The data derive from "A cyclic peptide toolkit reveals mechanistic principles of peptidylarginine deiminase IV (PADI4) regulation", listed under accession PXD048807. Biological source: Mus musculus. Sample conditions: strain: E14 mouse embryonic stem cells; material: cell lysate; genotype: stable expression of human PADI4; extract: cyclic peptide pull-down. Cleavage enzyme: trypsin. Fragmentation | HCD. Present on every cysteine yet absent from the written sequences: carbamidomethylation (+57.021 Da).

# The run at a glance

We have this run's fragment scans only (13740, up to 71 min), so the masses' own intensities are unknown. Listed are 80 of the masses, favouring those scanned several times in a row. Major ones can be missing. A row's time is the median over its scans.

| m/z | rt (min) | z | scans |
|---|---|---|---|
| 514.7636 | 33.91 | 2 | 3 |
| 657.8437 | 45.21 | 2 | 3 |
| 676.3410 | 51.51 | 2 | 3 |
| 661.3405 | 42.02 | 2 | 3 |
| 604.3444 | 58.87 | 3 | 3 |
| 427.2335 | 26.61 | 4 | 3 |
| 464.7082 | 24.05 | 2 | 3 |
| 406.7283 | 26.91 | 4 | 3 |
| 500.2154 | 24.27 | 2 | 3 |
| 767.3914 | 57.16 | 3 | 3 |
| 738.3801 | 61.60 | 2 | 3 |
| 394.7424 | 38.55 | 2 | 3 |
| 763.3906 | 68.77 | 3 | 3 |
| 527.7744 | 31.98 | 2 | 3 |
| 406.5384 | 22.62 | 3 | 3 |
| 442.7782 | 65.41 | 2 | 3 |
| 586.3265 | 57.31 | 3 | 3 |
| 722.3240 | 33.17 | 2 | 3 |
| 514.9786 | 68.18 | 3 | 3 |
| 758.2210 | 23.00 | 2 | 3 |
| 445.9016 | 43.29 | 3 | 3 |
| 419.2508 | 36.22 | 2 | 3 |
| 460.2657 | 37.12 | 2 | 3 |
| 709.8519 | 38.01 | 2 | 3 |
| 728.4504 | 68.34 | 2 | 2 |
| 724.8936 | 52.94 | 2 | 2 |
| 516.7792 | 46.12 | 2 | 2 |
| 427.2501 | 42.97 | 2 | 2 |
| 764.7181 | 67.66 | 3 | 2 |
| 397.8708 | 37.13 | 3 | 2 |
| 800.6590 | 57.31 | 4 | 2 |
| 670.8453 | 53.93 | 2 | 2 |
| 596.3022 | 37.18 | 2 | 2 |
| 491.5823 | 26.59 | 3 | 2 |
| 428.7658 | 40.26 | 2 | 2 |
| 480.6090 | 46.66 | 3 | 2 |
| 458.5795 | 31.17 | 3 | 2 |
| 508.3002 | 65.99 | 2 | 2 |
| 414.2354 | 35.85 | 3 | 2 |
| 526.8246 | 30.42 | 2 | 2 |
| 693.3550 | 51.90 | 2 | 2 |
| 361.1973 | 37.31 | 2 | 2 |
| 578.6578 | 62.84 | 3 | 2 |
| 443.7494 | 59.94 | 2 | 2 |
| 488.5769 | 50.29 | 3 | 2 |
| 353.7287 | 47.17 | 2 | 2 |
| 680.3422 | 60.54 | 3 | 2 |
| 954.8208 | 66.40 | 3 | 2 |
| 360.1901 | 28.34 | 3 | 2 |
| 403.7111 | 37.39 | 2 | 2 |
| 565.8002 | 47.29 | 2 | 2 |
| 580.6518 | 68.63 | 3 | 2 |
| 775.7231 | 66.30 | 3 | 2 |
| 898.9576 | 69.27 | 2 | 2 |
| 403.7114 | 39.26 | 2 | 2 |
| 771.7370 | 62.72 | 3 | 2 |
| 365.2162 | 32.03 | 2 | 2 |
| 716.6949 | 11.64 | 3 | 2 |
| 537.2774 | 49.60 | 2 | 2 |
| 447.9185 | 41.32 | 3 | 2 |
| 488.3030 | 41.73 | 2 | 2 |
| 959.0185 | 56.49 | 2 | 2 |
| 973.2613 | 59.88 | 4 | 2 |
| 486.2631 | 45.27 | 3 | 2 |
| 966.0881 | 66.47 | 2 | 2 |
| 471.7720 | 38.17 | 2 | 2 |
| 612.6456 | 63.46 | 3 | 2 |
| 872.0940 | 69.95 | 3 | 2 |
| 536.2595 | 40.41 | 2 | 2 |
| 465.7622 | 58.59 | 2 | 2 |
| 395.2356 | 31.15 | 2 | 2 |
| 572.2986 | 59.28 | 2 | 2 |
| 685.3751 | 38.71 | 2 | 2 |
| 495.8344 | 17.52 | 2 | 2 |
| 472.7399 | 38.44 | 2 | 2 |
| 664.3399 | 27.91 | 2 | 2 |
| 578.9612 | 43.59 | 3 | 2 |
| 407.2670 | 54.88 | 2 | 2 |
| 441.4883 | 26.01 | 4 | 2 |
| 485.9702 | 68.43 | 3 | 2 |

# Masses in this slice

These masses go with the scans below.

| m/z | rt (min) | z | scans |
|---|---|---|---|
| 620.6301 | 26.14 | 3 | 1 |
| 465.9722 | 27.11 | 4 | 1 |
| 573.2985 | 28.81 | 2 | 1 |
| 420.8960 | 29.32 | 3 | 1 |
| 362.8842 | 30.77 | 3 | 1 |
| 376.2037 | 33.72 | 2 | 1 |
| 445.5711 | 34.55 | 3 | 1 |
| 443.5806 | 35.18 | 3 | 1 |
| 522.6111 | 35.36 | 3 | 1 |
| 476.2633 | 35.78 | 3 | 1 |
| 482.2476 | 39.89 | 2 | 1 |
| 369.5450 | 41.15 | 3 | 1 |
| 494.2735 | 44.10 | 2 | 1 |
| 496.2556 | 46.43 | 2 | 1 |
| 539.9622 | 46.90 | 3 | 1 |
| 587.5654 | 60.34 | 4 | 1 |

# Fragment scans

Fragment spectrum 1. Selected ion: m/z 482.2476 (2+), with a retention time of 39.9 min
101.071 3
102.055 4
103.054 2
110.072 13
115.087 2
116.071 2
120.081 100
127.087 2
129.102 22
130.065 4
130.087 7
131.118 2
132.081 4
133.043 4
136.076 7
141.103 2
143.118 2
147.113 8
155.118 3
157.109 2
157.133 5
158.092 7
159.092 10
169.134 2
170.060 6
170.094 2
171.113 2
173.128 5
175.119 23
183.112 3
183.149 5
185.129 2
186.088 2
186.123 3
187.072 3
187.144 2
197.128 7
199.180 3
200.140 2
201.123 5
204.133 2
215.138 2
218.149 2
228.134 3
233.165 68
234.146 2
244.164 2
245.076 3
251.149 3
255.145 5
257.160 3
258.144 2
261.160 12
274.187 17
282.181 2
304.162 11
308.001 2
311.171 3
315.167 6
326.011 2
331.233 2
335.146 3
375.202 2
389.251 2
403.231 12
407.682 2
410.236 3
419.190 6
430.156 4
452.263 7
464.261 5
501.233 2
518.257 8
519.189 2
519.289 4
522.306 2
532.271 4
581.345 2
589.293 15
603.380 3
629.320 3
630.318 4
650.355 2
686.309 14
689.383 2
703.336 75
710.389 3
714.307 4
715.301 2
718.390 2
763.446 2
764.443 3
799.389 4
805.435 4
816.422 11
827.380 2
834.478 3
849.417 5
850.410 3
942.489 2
Proposed peptide: FLNADEVR
Reliability: 99%
Next best: none in contention
Peaks accounted for: {"102.055": "immonium E", "120.081": "immonium F", "157.109": "y1-18", "158.092": "y1-17", "175.119": "y1", "186.088": "int. NA", "187.072": "int. AD", "200.140": "int. LN-28", "228.134": "int. LN", "233.165": "a2", "245.076": "int. DE", "257.160": "y2-17", "261.160": "b2", "274.187": "y2", "375.202": "b3", "403.231": "y3", "430.156": "int. NADE", "501.233": "y4-17", "518.257": "y4", "589.293": "y5", "686.309": "y6-17", "703.336": "y6", "799.389": "y7-17", "816.422": "y7"}

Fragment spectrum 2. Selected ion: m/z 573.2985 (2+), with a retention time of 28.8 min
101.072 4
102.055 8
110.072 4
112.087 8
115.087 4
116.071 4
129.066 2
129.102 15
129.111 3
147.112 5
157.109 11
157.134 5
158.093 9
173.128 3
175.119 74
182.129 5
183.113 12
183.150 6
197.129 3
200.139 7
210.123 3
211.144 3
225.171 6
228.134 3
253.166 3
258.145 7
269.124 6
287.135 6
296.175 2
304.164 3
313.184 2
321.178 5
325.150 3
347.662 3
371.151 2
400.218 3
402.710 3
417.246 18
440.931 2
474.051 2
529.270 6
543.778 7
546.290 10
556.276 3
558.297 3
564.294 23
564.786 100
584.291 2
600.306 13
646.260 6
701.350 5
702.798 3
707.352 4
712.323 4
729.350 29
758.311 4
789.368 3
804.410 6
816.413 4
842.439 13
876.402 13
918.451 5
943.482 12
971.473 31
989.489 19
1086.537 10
Proposed peptide: RLSNEELER
Reliability: 99%
Next best: none in contention
Peaks accounted for: {"102.055": "immonium E", "112.087": "immonium R-17", "157.109": "y1-18", "158.093": "y1-17", "175.119": "y1", "253.166": "b2-17", "287.135": "y2-17", "304.164": "y2", "400.218": "y3-17", "417.246": "y3", "529.270": "y4-17", "546.290": "y4", "564.294": "precursor-18^2", "564.786": "precursor-17^2", "600.306": "b5", "712.323": "b6-17", "729.350": "b6", "789.368": "y6", "842.439": "b7", "876.402": "y7", "943.482": "a8", "971.473": "b8", "989.489": "y8"}

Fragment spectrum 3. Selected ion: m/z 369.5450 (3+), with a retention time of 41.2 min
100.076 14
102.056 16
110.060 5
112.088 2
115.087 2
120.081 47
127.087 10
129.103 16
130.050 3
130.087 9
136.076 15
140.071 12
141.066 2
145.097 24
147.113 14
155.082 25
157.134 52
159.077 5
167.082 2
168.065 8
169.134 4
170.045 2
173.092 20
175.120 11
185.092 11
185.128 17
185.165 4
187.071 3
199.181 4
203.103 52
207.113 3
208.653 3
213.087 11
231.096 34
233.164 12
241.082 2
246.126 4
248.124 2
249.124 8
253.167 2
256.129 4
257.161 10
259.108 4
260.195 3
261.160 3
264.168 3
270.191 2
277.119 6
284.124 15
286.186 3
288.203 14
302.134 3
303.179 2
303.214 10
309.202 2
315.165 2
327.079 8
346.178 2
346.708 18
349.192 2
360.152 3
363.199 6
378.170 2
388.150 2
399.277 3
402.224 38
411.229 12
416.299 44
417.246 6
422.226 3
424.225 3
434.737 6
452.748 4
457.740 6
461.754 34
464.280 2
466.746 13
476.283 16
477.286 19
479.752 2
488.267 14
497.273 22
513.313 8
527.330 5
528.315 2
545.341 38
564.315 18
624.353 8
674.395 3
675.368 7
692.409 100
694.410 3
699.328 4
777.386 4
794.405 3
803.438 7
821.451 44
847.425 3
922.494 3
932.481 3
Proposed peptide: LATEFELRK
Reliability: 99%
Next best: none in contention
Peaks accounted for: {"102.056": "immonium E", "112.088": "immonium R-17", "120.081": "immonium F", "129.103": "y1-18", "130.087": "y1-17", "145.097": "int. AT-28", "147.113": "y1", "155.082": "int. AT-18", "157.134": "a2", "173.092": "int. AT", "185.128": "b2", "203.103": "int. TE-28", "208.653": "y3^2", "213.087": "int. TE-18", "231.096": "int. TE", "249.124": "int. EF-28", "259.108": "int. EF-18", "264.168": "y4-18^2", "270.191": "int. LR", "277.119": "int. EF", "284.124": "int. ATE-18", "286.186": "y2-17", "302.134": "int. ATE", "303.214": "y2", "346.708": "y5^2", "402.224": "y6-18^2", "411.229": "y6^2", "416.299": "y3", "452.748": "y7-18^2", "461.754": "y7^2", "488.267": "y8-18^2", "497.273": "y8^2", "527.330": "y4-18", "528.315": "y4-17", "545.341": "y4", "674.395": "y5-18", "692.409": "y5", "803.438": "y6-18", "821.451": "y6", "922.494": "y7"}

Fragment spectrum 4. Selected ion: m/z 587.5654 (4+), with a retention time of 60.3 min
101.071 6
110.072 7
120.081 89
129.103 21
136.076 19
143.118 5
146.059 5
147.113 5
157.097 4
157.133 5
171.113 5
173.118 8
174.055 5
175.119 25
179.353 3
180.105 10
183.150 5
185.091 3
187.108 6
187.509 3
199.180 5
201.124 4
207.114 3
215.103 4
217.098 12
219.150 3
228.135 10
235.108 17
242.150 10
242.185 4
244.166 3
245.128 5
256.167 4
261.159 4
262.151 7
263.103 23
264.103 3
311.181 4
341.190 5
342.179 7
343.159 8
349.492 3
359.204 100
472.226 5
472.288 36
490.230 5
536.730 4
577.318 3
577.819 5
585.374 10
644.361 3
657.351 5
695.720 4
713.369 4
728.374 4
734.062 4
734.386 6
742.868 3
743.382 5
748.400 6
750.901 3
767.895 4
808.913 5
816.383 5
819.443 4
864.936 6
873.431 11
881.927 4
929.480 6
Proposed peptide: FDVQLKDLEKW[Trp->Kynurenin]QNNLLPSR
Reliability: 80%
Next best: none in contention
Peaks accounted for: {"101.071": "immonium Q", "120.081": "immonium F", "157.097": "int. PS-28", "175.119": "y1", "180.105": "y3^2", "185.091": "int. PS", "187.108": "int. DV-28", "215.103": "int. DV", "228.135": "y4-17^2", "235.108": "a2", "242.150": "int. QL", "242.185": "int. LK", "262.151": "y2", "263.103": "b2", "341.190": "y3-18", "342.179": "y3-17", "343.159": "int. DVQ", "359.204": "y3", "472.288": "y4", "490.230": "b4", "585.374": "y5", "695.720": "y17^3", "734.062": "y18^3", "767.895": "b12^2", "873.431": "b14-17^2", "929.480": "b15-18^2"}

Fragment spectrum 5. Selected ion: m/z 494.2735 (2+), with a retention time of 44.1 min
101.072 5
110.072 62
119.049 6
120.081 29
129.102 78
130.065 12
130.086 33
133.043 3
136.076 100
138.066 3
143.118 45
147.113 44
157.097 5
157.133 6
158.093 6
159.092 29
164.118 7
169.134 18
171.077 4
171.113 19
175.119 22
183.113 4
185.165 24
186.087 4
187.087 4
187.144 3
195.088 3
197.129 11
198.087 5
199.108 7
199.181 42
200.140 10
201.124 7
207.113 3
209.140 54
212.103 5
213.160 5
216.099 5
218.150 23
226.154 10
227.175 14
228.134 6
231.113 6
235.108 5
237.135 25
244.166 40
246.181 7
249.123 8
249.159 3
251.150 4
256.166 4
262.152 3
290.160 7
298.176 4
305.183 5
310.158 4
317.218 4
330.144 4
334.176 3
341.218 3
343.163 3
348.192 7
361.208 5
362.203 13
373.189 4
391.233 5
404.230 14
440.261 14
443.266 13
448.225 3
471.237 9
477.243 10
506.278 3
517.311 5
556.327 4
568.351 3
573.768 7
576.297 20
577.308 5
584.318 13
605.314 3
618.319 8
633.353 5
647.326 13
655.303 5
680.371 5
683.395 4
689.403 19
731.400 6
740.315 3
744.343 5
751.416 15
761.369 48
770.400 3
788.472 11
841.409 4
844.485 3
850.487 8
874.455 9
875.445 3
Proposed peptide: HVAYLWAK
Reliability: 99%
Next best: none in contention
Peaks accounted for: {"110.072": "immonium H", "129.102": "y1-18", "130.086": "y1-17", "136.076": "immonium Y", "147.113": "y1", "159.092": "immonium W", "200.140": "y2-18", "201.124": "y2-17", "209.140": "a2", "218.150": "y2", "237.135": "b2", "290.160": "b3-18", "334.176": "int. VAY", "348.192": "int. AYL", "404.230": "y3", "471.237": "b4", "517.311": "y4", "556.327": "a5", "584.318": "b5", "680.371": "y5", "751.416": "y6", "770.400": "b6", "850.487": "y7"}

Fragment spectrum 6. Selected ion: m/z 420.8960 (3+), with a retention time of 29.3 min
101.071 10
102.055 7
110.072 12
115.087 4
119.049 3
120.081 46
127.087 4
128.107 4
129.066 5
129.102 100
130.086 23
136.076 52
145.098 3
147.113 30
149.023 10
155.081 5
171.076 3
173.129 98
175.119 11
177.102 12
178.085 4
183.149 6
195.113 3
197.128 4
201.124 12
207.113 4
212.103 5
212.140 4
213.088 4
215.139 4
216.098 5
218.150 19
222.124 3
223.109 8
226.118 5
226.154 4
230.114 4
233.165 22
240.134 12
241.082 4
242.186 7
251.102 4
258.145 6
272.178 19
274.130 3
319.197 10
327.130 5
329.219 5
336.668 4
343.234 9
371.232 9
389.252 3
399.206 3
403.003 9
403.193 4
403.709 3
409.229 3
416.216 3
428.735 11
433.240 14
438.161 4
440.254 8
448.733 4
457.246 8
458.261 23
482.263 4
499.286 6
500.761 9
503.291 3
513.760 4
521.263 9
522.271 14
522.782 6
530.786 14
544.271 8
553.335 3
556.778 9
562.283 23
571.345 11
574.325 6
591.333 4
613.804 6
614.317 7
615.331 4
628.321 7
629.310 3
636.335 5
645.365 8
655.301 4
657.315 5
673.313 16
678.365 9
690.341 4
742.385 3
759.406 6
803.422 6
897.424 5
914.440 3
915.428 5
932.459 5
Proposed peptide: SLKEIQENTAK
Reliability: 99%
Next best: none in contention
Peaks accounted for: {"101.071": "immonium Q", "102.055": "immonium E", "129.102": "y1-18", "130.086": "y1-17", "147.113": "y1", "173.129": "a2", "201.124": "b2", "218.150": "y2", "319.197": "y3", "329.219": "b3", "336.668": "y6-18^2", "371.232": "int. LKE", "416.216": "y4-17", "433.240": "y4", "440.254": "b4-18", "458.261": "b4", "499.286": "int. KEIQ", "513.760": "b9-17^2", "522.271": "b9^2", "530.786": "y9^2", "544.271": "y5-18", "553.335": "b5-18", "562.283": "y5", "571.345": "b5", "673.313": "y6-17", "690.341": "y6", "803.422": "y7", "932.459": "y8"}

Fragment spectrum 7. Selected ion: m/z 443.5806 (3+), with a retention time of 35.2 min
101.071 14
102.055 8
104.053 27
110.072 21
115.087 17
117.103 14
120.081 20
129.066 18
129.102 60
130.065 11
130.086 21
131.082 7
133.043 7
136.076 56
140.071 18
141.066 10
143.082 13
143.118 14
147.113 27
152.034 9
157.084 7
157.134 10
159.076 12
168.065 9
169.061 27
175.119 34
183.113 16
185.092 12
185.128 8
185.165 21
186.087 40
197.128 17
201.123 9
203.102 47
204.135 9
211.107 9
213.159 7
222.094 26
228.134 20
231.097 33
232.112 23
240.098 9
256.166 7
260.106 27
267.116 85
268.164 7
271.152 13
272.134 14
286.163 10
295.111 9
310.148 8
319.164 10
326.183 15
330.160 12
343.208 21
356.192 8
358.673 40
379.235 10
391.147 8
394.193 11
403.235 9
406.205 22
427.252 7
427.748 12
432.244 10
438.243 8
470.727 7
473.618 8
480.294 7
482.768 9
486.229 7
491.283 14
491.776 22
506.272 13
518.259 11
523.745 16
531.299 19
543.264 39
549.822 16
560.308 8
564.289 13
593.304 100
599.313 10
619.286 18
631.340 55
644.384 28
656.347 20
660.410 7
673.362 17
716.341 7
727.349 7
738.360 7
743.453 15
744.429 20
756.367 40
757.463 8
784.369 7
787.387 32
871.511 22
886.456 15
Proposed peptide: TEVQQVLNNRK
Reliability: 99%
Next best: none in contention
Peaks accounted for: {"101.071": "immonium Q", "102.055": "immonium E", "129.102": "y1-18", "130.086": "y1-17", "147.113": "y1", "203.102": "a2", "231.097": "b2", "427.748": "y7-17^2", "491.776": "y8-17^2", "531.299": "y4", "549.822": "y9^2", "644.384": "y5", "743.453": "y6", "871.511": "y7"}
Probably co-isolated: GQVCVMIHSGSR (3+), giving y1 175.119, b2 186.087, y4 406.205, y5 543.264, y6 656.347, y7 787.387, y8 886.456

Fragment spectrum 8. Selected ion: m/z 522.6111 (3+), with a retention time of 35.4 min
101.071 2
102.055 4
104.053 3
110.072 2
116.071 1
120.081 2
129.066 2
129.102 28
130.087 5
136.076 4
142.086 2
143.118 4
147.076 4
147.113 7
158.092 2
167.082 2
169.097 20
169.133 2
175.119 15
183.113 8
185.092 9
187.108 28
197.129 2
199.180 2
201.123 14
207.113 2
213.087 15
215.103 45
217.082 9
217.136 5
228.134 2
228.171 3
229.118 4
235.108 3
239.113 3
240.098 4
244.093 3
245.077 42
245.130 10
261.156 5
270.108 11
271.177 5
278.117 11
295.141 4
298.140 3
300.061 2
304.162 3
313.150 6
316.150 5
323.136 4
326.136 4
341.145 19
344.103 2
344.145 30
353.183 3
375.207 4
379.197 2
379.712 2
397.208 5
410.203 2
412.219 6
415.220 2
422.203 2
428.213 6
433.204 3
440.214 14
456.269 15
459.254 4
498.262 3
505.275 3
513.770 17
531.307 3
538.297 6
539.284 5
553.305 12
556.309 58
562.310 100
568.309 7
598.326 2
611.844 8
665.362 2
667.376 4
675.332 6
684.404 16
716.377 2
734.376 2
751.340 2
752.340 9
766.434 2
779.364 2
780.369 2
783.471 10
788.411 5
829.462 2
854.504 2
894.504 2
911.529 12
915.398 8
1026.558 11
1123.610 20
Proposed peptide: VDEVPDGAVKPPTNK
Reliability: 99%
Next best: none in contention
Peaks accounted for: {"101.071": "int. GA-28", "102.055": "immonium E", "129.066": "int. GA", "129.102": "y1-18", "130.087": "y1-17", "147.113": "y1", "169.133": "int. VP-28", "185.092": "int. PD-28", "187.108": "a2", "197.129": "int. VP", "201.123": "int. EV-28", "213.087": "int. PD", "215.103": "b2", "217.082": "int. DE-28", "228.134": "int. GAV", "228.171": "int. VK", "229.118": "int. EV", "244.093": "int. DGA", "245.077": "int. DE", "261.156": "y2", "270.108": "int. PDG", "295.141": "int. PTN-18", "313.150": "int. PTN", "316.150": "a3", "326.136": "b3-18", "341.145": "int. PDGA", "344.145": "b3", "410.203": "int. PPTN", "440.214": "int. PDGAV", "456.269": "y9^2", "459.254": "y4", "538.297": "y5-18", "539.284": "y5-17", "553.305": "y11-18^2", "556.309": "y5", "562.310": "y11^2", "568.309": "int. PDGAVK", "611.844": "y12^2", "667.376": "y6-17", "684.404": "y6", "783.471": "y7", "854.504": "y8", "894.504": "y9-17", "911.529": "y9", "1026.558": "y10", "1123.610": "y11"}

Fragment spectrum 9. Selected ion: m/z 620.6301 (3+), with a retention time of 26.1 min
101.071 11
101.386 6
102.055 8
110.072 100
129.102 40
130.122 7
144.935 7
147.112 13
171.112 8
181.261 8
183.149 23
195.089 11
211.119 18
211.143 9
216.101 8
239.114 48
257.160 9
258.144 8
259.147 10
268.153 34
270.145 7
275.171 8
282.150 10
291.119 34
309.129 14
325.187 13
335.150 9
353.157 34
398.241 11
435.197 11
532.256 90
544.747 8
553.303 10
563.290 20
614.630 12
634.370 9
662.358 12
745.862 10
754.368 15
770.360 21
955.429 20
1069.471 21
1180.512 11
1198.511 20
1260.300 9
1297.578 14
Proposed peptide: HTNPIVENGQTHPCQK
Reliability: 99%
Next best: none in contention
Peaks accounted for: {"101.071": "immonium Q", "102.055": "immonium E", "110.072": "immonium H", "129.102": "y1-18", "147.112": "y1", "183.149": "int. PI-28", "211.119": "a2", "211.143": "int. PI", "239.114": "b2", "257.160": "y2-18", "258.144": "y2-17", "275.171": "y2", "282.150": "b5^2", "325.187": "int. NPI", "335.150": "b3-18", "353.157": "b3", "435.197": "y3", "532.256": "y4", "563.290": "b5", "614.630": "precursor-18^3", "634.370": "a6", "662.358": "b6", "745.862": "y13-17^2", "754.368": "y13^2", "770.360": "y6", "955.429": "y8", "1069.471": "y9", "1180.512": "y10-18", "1198.511": "y10", "1297.578": "y11"}

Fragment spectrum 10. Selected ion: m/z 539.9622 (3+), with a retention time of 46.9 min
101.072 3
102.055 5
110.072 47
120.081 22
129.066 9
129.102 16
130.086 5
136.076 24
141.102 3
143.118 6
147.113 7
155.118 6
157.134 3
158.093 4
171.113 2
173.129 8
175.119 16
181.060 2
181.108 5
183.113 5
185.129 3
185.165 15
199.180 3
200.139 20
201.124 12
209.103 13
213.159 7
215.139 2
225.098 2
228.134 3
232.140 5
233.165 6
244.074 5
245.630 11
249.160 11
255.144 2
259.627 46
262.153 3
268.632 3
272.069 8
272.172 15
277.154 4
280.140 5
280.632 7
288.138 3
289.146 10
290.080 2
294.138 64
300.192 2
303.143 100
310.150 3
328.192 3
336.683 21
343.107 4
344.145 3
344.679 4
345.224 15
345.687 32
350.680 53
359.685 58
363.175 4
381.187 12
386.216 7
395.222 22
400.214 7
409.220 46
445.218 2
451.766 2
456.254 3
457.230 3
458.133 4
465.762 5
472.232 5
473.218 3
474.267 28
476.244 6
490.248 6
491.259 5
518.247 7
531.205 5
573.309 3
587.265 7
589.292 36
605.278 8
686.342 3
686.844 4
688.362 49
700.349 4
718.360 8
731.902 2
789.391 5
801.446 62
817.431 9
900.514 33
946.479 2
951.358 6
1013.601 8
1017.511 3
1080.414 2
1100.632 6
Proposed peptide: HATAHSLVLVDELGR
Reliability: 99%
Next best: none in contention
Peaks accounted for: {"102.055": "immonium E", "110.072": "immonium H", "143.118": "int. LG-28", "158.093": "y1-17", "171.113": "int. LG", "173.129": "int. SL-28", "175.119": "y1", "181.108": "a2", "183.113": "int. SL-18", "185.165": "int. LV-28", "201.124": "int. SL", "209.103": "b2", "213.159": "int. LV", "225.098": "int. HS", "232.140": "y2", "259.627": "b5^2", "294.138": "b6-18^2", "300.192": "int. SLV", "303.143": "b6^2", "310.150": "b3", "344.145": "int. VDE", "345.224": "y3", "350.680": "b7-18^2", "359.685": "b7^2", "363.175": "b4-18", "381.187": "b4", "400.214": "b8-18^2", "409.220": "b8^2", "456.254": "y4-18", "457.230": "int. LVDE", "465.762": "b9^2", "474.267": "y4", "518.247": "b5", "587.265": "b6-18", "589.292": "y5", "605.278": "b6", "688.362": "y6", "700.349": "b7-18", "718.360": "b7", "731.902": "y14-18^2", "801.446": "y7", "817.431": "b8", "900.514": "y8", "1013.601": "y9", "1100.632": "y10"}

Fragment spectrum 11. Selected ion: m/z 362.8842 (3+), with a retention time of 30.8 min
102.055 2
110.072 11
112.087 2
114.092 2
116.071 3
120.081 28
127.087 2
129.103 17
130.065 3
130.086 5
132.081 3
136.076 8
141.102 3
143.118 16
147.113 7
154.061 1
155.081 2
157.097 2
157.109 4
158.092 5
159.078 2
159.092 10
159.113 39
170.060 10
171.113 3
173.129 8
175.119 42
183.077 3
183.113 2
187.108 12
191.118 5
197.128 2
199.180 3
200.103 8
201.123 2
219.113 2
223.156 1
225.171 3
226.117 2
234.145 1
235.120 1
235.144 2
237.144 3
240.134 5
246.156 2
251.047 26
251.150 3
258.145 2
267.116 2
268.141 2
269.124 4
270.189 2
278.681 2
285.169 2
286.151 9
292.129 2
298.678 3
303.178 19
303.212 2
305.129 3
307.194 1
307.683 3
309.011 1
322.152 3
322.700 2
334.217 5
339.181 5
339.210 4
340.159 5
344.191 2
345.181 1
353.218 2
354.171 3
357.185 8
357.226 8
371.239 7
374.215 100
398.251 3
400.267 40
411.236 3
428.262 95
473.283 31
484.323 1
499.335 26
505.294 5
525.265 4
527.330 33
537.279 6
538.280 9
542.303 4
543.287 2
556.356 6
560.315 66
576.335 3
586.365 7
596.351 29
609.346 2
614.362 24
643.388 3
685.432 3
Proposed peptide: RISAVSVAQR
Reliability: 99%
Next best: none in contention
Peaks accounted for: {"112.087": "immonium R-17", "127.087": "b2-17^2", "143.118": "int. AV-28", "157.109": "y1-18", "158.092": "y1-17", "159.078": "int. SA", "159.113": "int. VS-28", "171.113": "int. AV", "173.129": "int. IS-28", "175.119": "y1", "183.113": "int. IS-18", "187.108": "int. VS", "200.103": "int. AQ", "201.123": "int. IS", "237.144": "y4^2", "240.134": "int. SAV-18", "258.145": "int. SAV", "270.189": "b2", "285.169": "y2-18", "286.151": "y2-17", "298.678": "b6-18^2", "303.178": "y2", "307.683": "b6^2", "339.210": "b3-18", "357.185": "y3-17", "357.226": "b3", "374.215": "y3", "400.267": "a4", "411.236": "b4-17", "428.262": "b4", "473.283": "y4", "499.335": "a5", "527.330": "b5", "542.303": "y5-18", "543.287": "y5-17", "560.315": "y5", "586.365": "a6", "596.351": "b6-18", "614.362": "b6"}

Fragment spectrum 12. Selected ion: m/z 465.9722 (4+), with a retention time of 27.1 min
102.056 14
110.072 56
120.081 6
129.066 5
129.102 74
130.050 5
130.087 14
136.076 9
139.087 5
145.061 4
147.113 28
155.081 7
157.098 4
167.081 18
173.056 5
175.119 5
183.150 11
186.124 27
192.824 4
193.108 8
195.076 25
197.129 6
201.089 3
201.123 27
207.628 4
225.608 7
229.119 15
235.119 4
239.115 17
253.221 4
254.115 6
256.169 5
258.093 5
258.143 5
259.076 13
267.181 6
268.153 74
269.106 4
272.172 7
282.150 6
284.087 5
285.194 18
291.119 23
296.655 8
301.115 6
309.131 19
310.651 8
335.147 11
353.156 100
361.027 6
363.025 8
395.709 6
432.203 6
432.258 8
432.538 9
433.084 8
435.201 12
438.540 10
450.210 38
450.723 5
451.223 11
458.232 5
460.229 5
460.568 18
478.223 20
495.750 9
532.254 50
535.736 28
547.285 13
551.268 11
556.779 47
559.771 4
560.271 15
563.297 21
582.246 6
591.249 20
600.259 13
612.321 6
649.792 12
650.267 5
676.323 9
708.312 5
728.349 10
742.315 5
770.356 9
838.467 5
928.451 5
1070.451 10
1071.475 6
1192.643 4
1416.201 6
Relative to scan 9, the neutral mass is about 0.99 Da heavier. Recurring here: that scan's b2, b3, b5, b5^2, y1, y3, y4 and y6.
Proposed peptide: HTNPIVEN[Deamidated]GQTHPCQK
Reliability: 99%
Next best: none in contention
Peaks accounted for: {"102.056": "immonium E", "110.072": "immonium H", "129.102": "y1-18", "130.087": "y1-17", "147.113": "y1", "225.608": "b4^2", "239.115": "b2", "258.143": "y2-17", "282.150": "b5^2", "301.115": "int. N[Deamidated]GQ", "335.147": "b3-18", "353.156": "b3", "432.203": "b4-18", "435.201": "y3", "450.210": "b4", "478.223": "y8^2", "532.254": "y4", "535.736": "y9^2", "563.297": "b5", "591.249": "y10-18^2", "600.259": "y10^2", "649.792": "y11^2", "770.356": "y6"}

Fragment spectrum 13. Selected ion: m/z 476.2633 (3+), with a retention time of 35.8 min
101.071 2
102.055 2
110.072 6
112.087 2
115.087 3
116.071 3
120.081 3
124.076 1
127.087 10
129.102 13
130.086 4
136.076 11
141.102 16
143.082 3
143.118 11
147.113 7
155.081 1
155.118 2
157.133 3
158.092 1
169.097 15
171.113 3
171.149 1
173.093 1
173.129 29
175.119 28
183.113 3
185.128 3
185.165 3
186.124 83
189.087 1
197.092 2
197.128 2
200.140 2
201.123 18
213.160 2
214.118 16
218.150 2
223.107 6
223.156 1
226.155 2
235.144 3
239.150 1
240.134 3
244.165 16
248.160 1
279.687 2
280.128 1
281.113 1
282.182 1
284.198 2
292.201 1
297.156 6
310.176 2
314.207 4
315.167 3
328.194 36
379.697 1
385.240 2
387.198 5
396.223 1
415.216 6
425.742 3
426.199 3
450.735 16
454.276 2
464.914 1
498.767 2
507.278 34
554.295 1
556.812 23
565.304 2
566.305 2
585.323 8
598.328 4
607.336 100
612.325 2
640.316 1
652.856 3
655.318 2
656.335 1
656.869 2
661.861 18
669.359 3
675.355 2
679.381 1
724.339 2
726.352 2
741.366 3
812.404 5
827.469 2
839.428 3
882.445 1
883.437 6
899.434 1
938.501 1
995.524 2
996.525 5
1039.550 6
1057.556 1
Proposed peptide: NVTVLAATNRPDR
Reliability: 99%
Next best: none in contention
Peaks accounted for: {"112.087": "immonium R-17", "115.087": "int. AA-28", "143.082": "int. AA", "155.081": "int. AT-18", "157.133": "int. LA-28", "158.092": "y1-17", "173.093": "int. AT", "173.129": "int. VT-28", "175.119": "y1", "183.113": "int. VT-18", "185.128": "int. LA", "185.165": "int. VL-28", "186.124": "a2", "197.092": "b2-17", "201.123": "int. VT", "213.160": "int. VL", "214.118": "b2", "284.198": "int. VLA", "297.156": "b3-18", "314.207": "int. TVL", "315.167": "b3", "379.697": "y6^2", "387.198": "y3", "396.223": "b4-18", "415.216": "y7^2", "450.735": "y8^2", "498.767": "y9-17^2", "507.278": "y9^2", "556.812": "y10^2", "598.328": "y11-18^2", "607.336": "y11^2", "640.316": "y5-17", "656.869": "y12^2", "741.366": "y6-17", "812.404": "y7-17", "882.445": "y8-18", "883.437": "y8-17", "996.525": "y9-17"}

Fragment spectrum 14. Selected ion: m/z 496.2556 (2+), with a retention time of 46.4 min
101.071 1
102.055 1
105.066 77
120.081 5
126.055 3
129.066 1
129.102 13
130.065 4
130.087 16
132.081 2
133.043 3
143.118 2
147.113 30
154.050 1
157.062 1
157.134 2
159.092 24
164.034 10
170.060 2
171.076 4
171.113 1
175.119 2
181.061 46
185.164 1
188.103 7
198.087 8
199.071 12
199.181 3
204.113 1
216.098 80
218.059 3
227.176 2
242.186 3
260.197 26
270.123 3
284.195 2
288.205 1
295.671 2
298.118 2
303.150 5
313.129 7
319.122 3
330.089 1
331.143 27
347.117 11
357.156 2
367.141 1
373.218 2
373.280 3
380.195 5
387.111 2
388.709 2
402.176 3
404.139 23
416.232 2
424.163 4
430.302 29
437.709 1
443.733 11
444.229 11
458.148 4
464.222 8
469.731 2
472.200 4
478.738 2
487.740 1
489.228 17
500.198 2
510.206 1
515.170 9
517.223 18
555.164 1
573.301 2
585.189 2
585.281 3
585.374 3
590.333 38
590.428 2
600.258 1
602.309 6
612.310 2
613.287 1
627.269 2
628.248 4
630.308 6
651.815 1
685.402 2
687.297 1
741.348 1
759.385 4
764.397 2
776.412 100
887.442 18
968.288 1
Proposed peptide: SQWCGIIK
Reliability: 99%
Next best: none in contention
Peaks accounted for: {"101.071": "immonium Q", "129.102": "y1-18", "130.087": "y1-17", "133.043": "immonium C(cam)", "143.118": "int. GI-28", "147.113": "y1", "159.092": "immonium W", "171.113": "int. GI", "188.103": "a2", "198.087": "b2-18", "199.071": "b2-17", "199.181": "int. II-28", "216.098": "b2", "218.059": "int. CG", "227.176": "int. II", "242.186": "y2-18", "260.197": "y2", "284.195": "int. GII", "295.671": "y5^2", "319.122": "int. WC-28", "331.143": "int. CGI", "347.117": "int. WC", "373.280": "y3", "380.195": "y6-17^2", "388.709": "y6^2", "402.176": "b3", "404.139": "int. WCG", "430.302": "y4", "444.229": "y7-17^2", "487.740": "precursor-17^2", "517.223": "int. WCGI", "573.301": "y5-17", "590.333": "y5", "759.385": "y6-17", "776.412": "y6", "887.442": "y7-17"}

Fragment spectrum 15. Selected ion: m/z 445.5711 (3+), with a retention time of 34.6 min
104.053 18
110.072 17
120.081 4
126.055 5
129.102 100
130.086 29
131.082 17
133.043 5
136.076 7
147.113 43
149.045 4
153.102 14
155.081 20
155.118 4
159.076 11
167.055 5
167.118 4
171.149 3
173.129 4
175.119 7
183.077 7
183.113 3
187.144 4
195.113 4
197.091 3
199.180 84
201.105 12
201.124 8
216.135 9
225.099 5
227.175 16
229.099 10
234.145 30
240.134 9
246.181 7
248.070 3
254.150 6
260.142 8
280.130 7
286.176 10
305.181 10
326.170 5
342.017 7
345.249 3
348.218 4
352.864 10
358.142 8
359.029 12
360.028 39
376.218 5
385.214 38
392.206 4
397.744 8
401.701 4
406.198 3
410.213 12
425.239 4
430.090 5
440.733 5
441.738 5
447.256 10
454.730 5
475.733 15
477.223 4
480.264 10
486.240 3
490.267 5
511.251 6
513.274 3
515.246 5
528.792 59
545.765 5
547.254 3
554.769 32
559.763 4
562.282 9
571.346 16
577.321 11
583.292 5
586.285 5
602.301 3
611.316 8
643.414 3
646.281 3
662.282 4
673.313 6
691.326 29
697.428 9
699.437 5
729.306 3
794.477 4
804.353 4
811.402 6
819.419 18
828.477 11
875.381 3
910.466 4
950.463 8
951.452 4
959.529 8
Proposed peptide: LLSAMKEDAAASK
Reliability: 99%
Next best: none in contention
Peaks accounted for: {"104.053": "immonium M", "129.102": "y1-18", "130.086": "y1-17", "147.113": "y1", "199.180": "a2", "216.135": "y2-18", "227.175": "b2", "234.145": "y2", "305.181": "y3", "376.218": "y4", "401.701": "y8-17^2", "410.213": "y8^2", "447.256": "y5", "475.733": "y9^2", "511.251": "y10^2", "545.765": "y11-18^2", "554.769": "y11^2", "562.282": "y6", "586.285": "b12-17^2", "602.301": "y12-18^2", "611.316": "y12^2", "673.313": "y7-18", "691.326": "y7", "819.419": "y8", "950.463": "y9"}

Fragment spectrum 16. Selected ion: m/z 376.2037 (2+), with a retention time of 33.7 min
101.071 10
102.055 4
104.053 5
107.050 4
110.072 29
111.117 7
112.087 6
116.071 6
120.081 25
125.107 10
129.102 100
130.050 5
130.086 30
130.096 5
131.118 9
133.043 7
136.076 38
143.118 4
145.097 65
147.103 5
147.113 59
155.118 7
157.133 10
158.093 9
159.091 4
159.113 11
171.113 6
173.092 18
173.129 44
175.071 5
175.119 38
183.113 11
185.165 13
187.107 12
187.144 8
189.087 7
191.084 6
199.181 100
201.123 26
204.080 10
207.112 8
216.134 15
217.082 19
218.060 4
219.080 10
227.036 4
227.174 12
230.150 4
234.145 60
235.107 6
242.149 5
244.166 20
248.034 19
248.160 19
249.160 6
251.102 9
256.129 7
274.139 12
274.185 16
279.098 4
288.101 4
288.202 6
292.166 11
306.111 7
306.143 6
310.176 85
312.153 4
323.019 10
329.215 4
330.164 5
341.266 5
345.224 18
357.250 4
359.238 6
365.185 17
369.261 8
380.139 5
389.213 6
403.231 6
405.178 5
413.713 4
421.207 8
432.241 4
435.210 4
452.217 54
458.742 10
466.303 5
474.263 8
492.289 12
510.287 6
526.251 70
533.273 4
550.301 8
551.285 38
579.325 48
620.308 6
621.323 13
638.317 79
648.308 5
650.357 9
Proposed peptide: LSVSMSK
Reliability: 99%
Next best: none in contention
Peaks accounted for: {"104.053": "immonium M", "129.102": "y1-18", "130.086": "y1-17", "147.113": "y1", "173.129": "a2", "183.113": "b2-18", "201.123": "b2", "216.134": "y2-18", "234.145": "y2", "256.129": "int. SVS-18", "274.139": "int. SVS", "288.101": "int. SMS-18", "306.111": "int. SMS", "365.185": "y3", "405.178": "int. SVSM", "452.217": "y4", "533.273": "y5-18", "551.285": "y5", "620.308": "y6-18", "638.317": "y6"}

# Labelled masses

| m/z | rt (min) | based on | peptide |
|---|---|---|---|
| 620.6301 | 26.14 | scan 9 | HTNPIVENGQTHPCQK |
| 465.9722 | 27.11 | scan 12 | HTNPIVEN[Deamidated]GQTHPCQK |
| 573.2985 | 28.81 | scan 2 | RLSNEELER |
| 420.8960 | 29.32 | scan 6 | SLKEIQENTAK |
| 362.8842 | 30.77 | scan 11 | RISAVSVAQR |
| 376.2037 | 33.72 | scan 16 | LSVSMSK |
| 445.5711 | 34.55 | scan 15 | LLSAMKEDAAASK |
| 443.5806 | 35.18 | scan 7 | TEVQQVLNNRK |
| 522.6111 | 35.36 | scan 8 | VDEVPDGAVKPPTNK |
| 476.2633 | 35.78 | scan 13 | NVTVLAATNRPDR |
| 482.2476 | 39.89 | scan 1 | FLNADEVR |
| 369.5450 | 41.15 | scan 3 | LATEFELRK |
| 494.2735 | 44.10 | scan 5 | HVAYLWAK |
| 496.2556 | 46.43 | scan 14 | SQWCGIIK |
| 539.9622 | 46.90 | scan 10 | HATAHSLVLVDELGR |
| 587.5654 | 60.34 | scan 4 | FDVQLKDLEKW[Trp->Kynurenin]QNNLLPSR (uncertain) |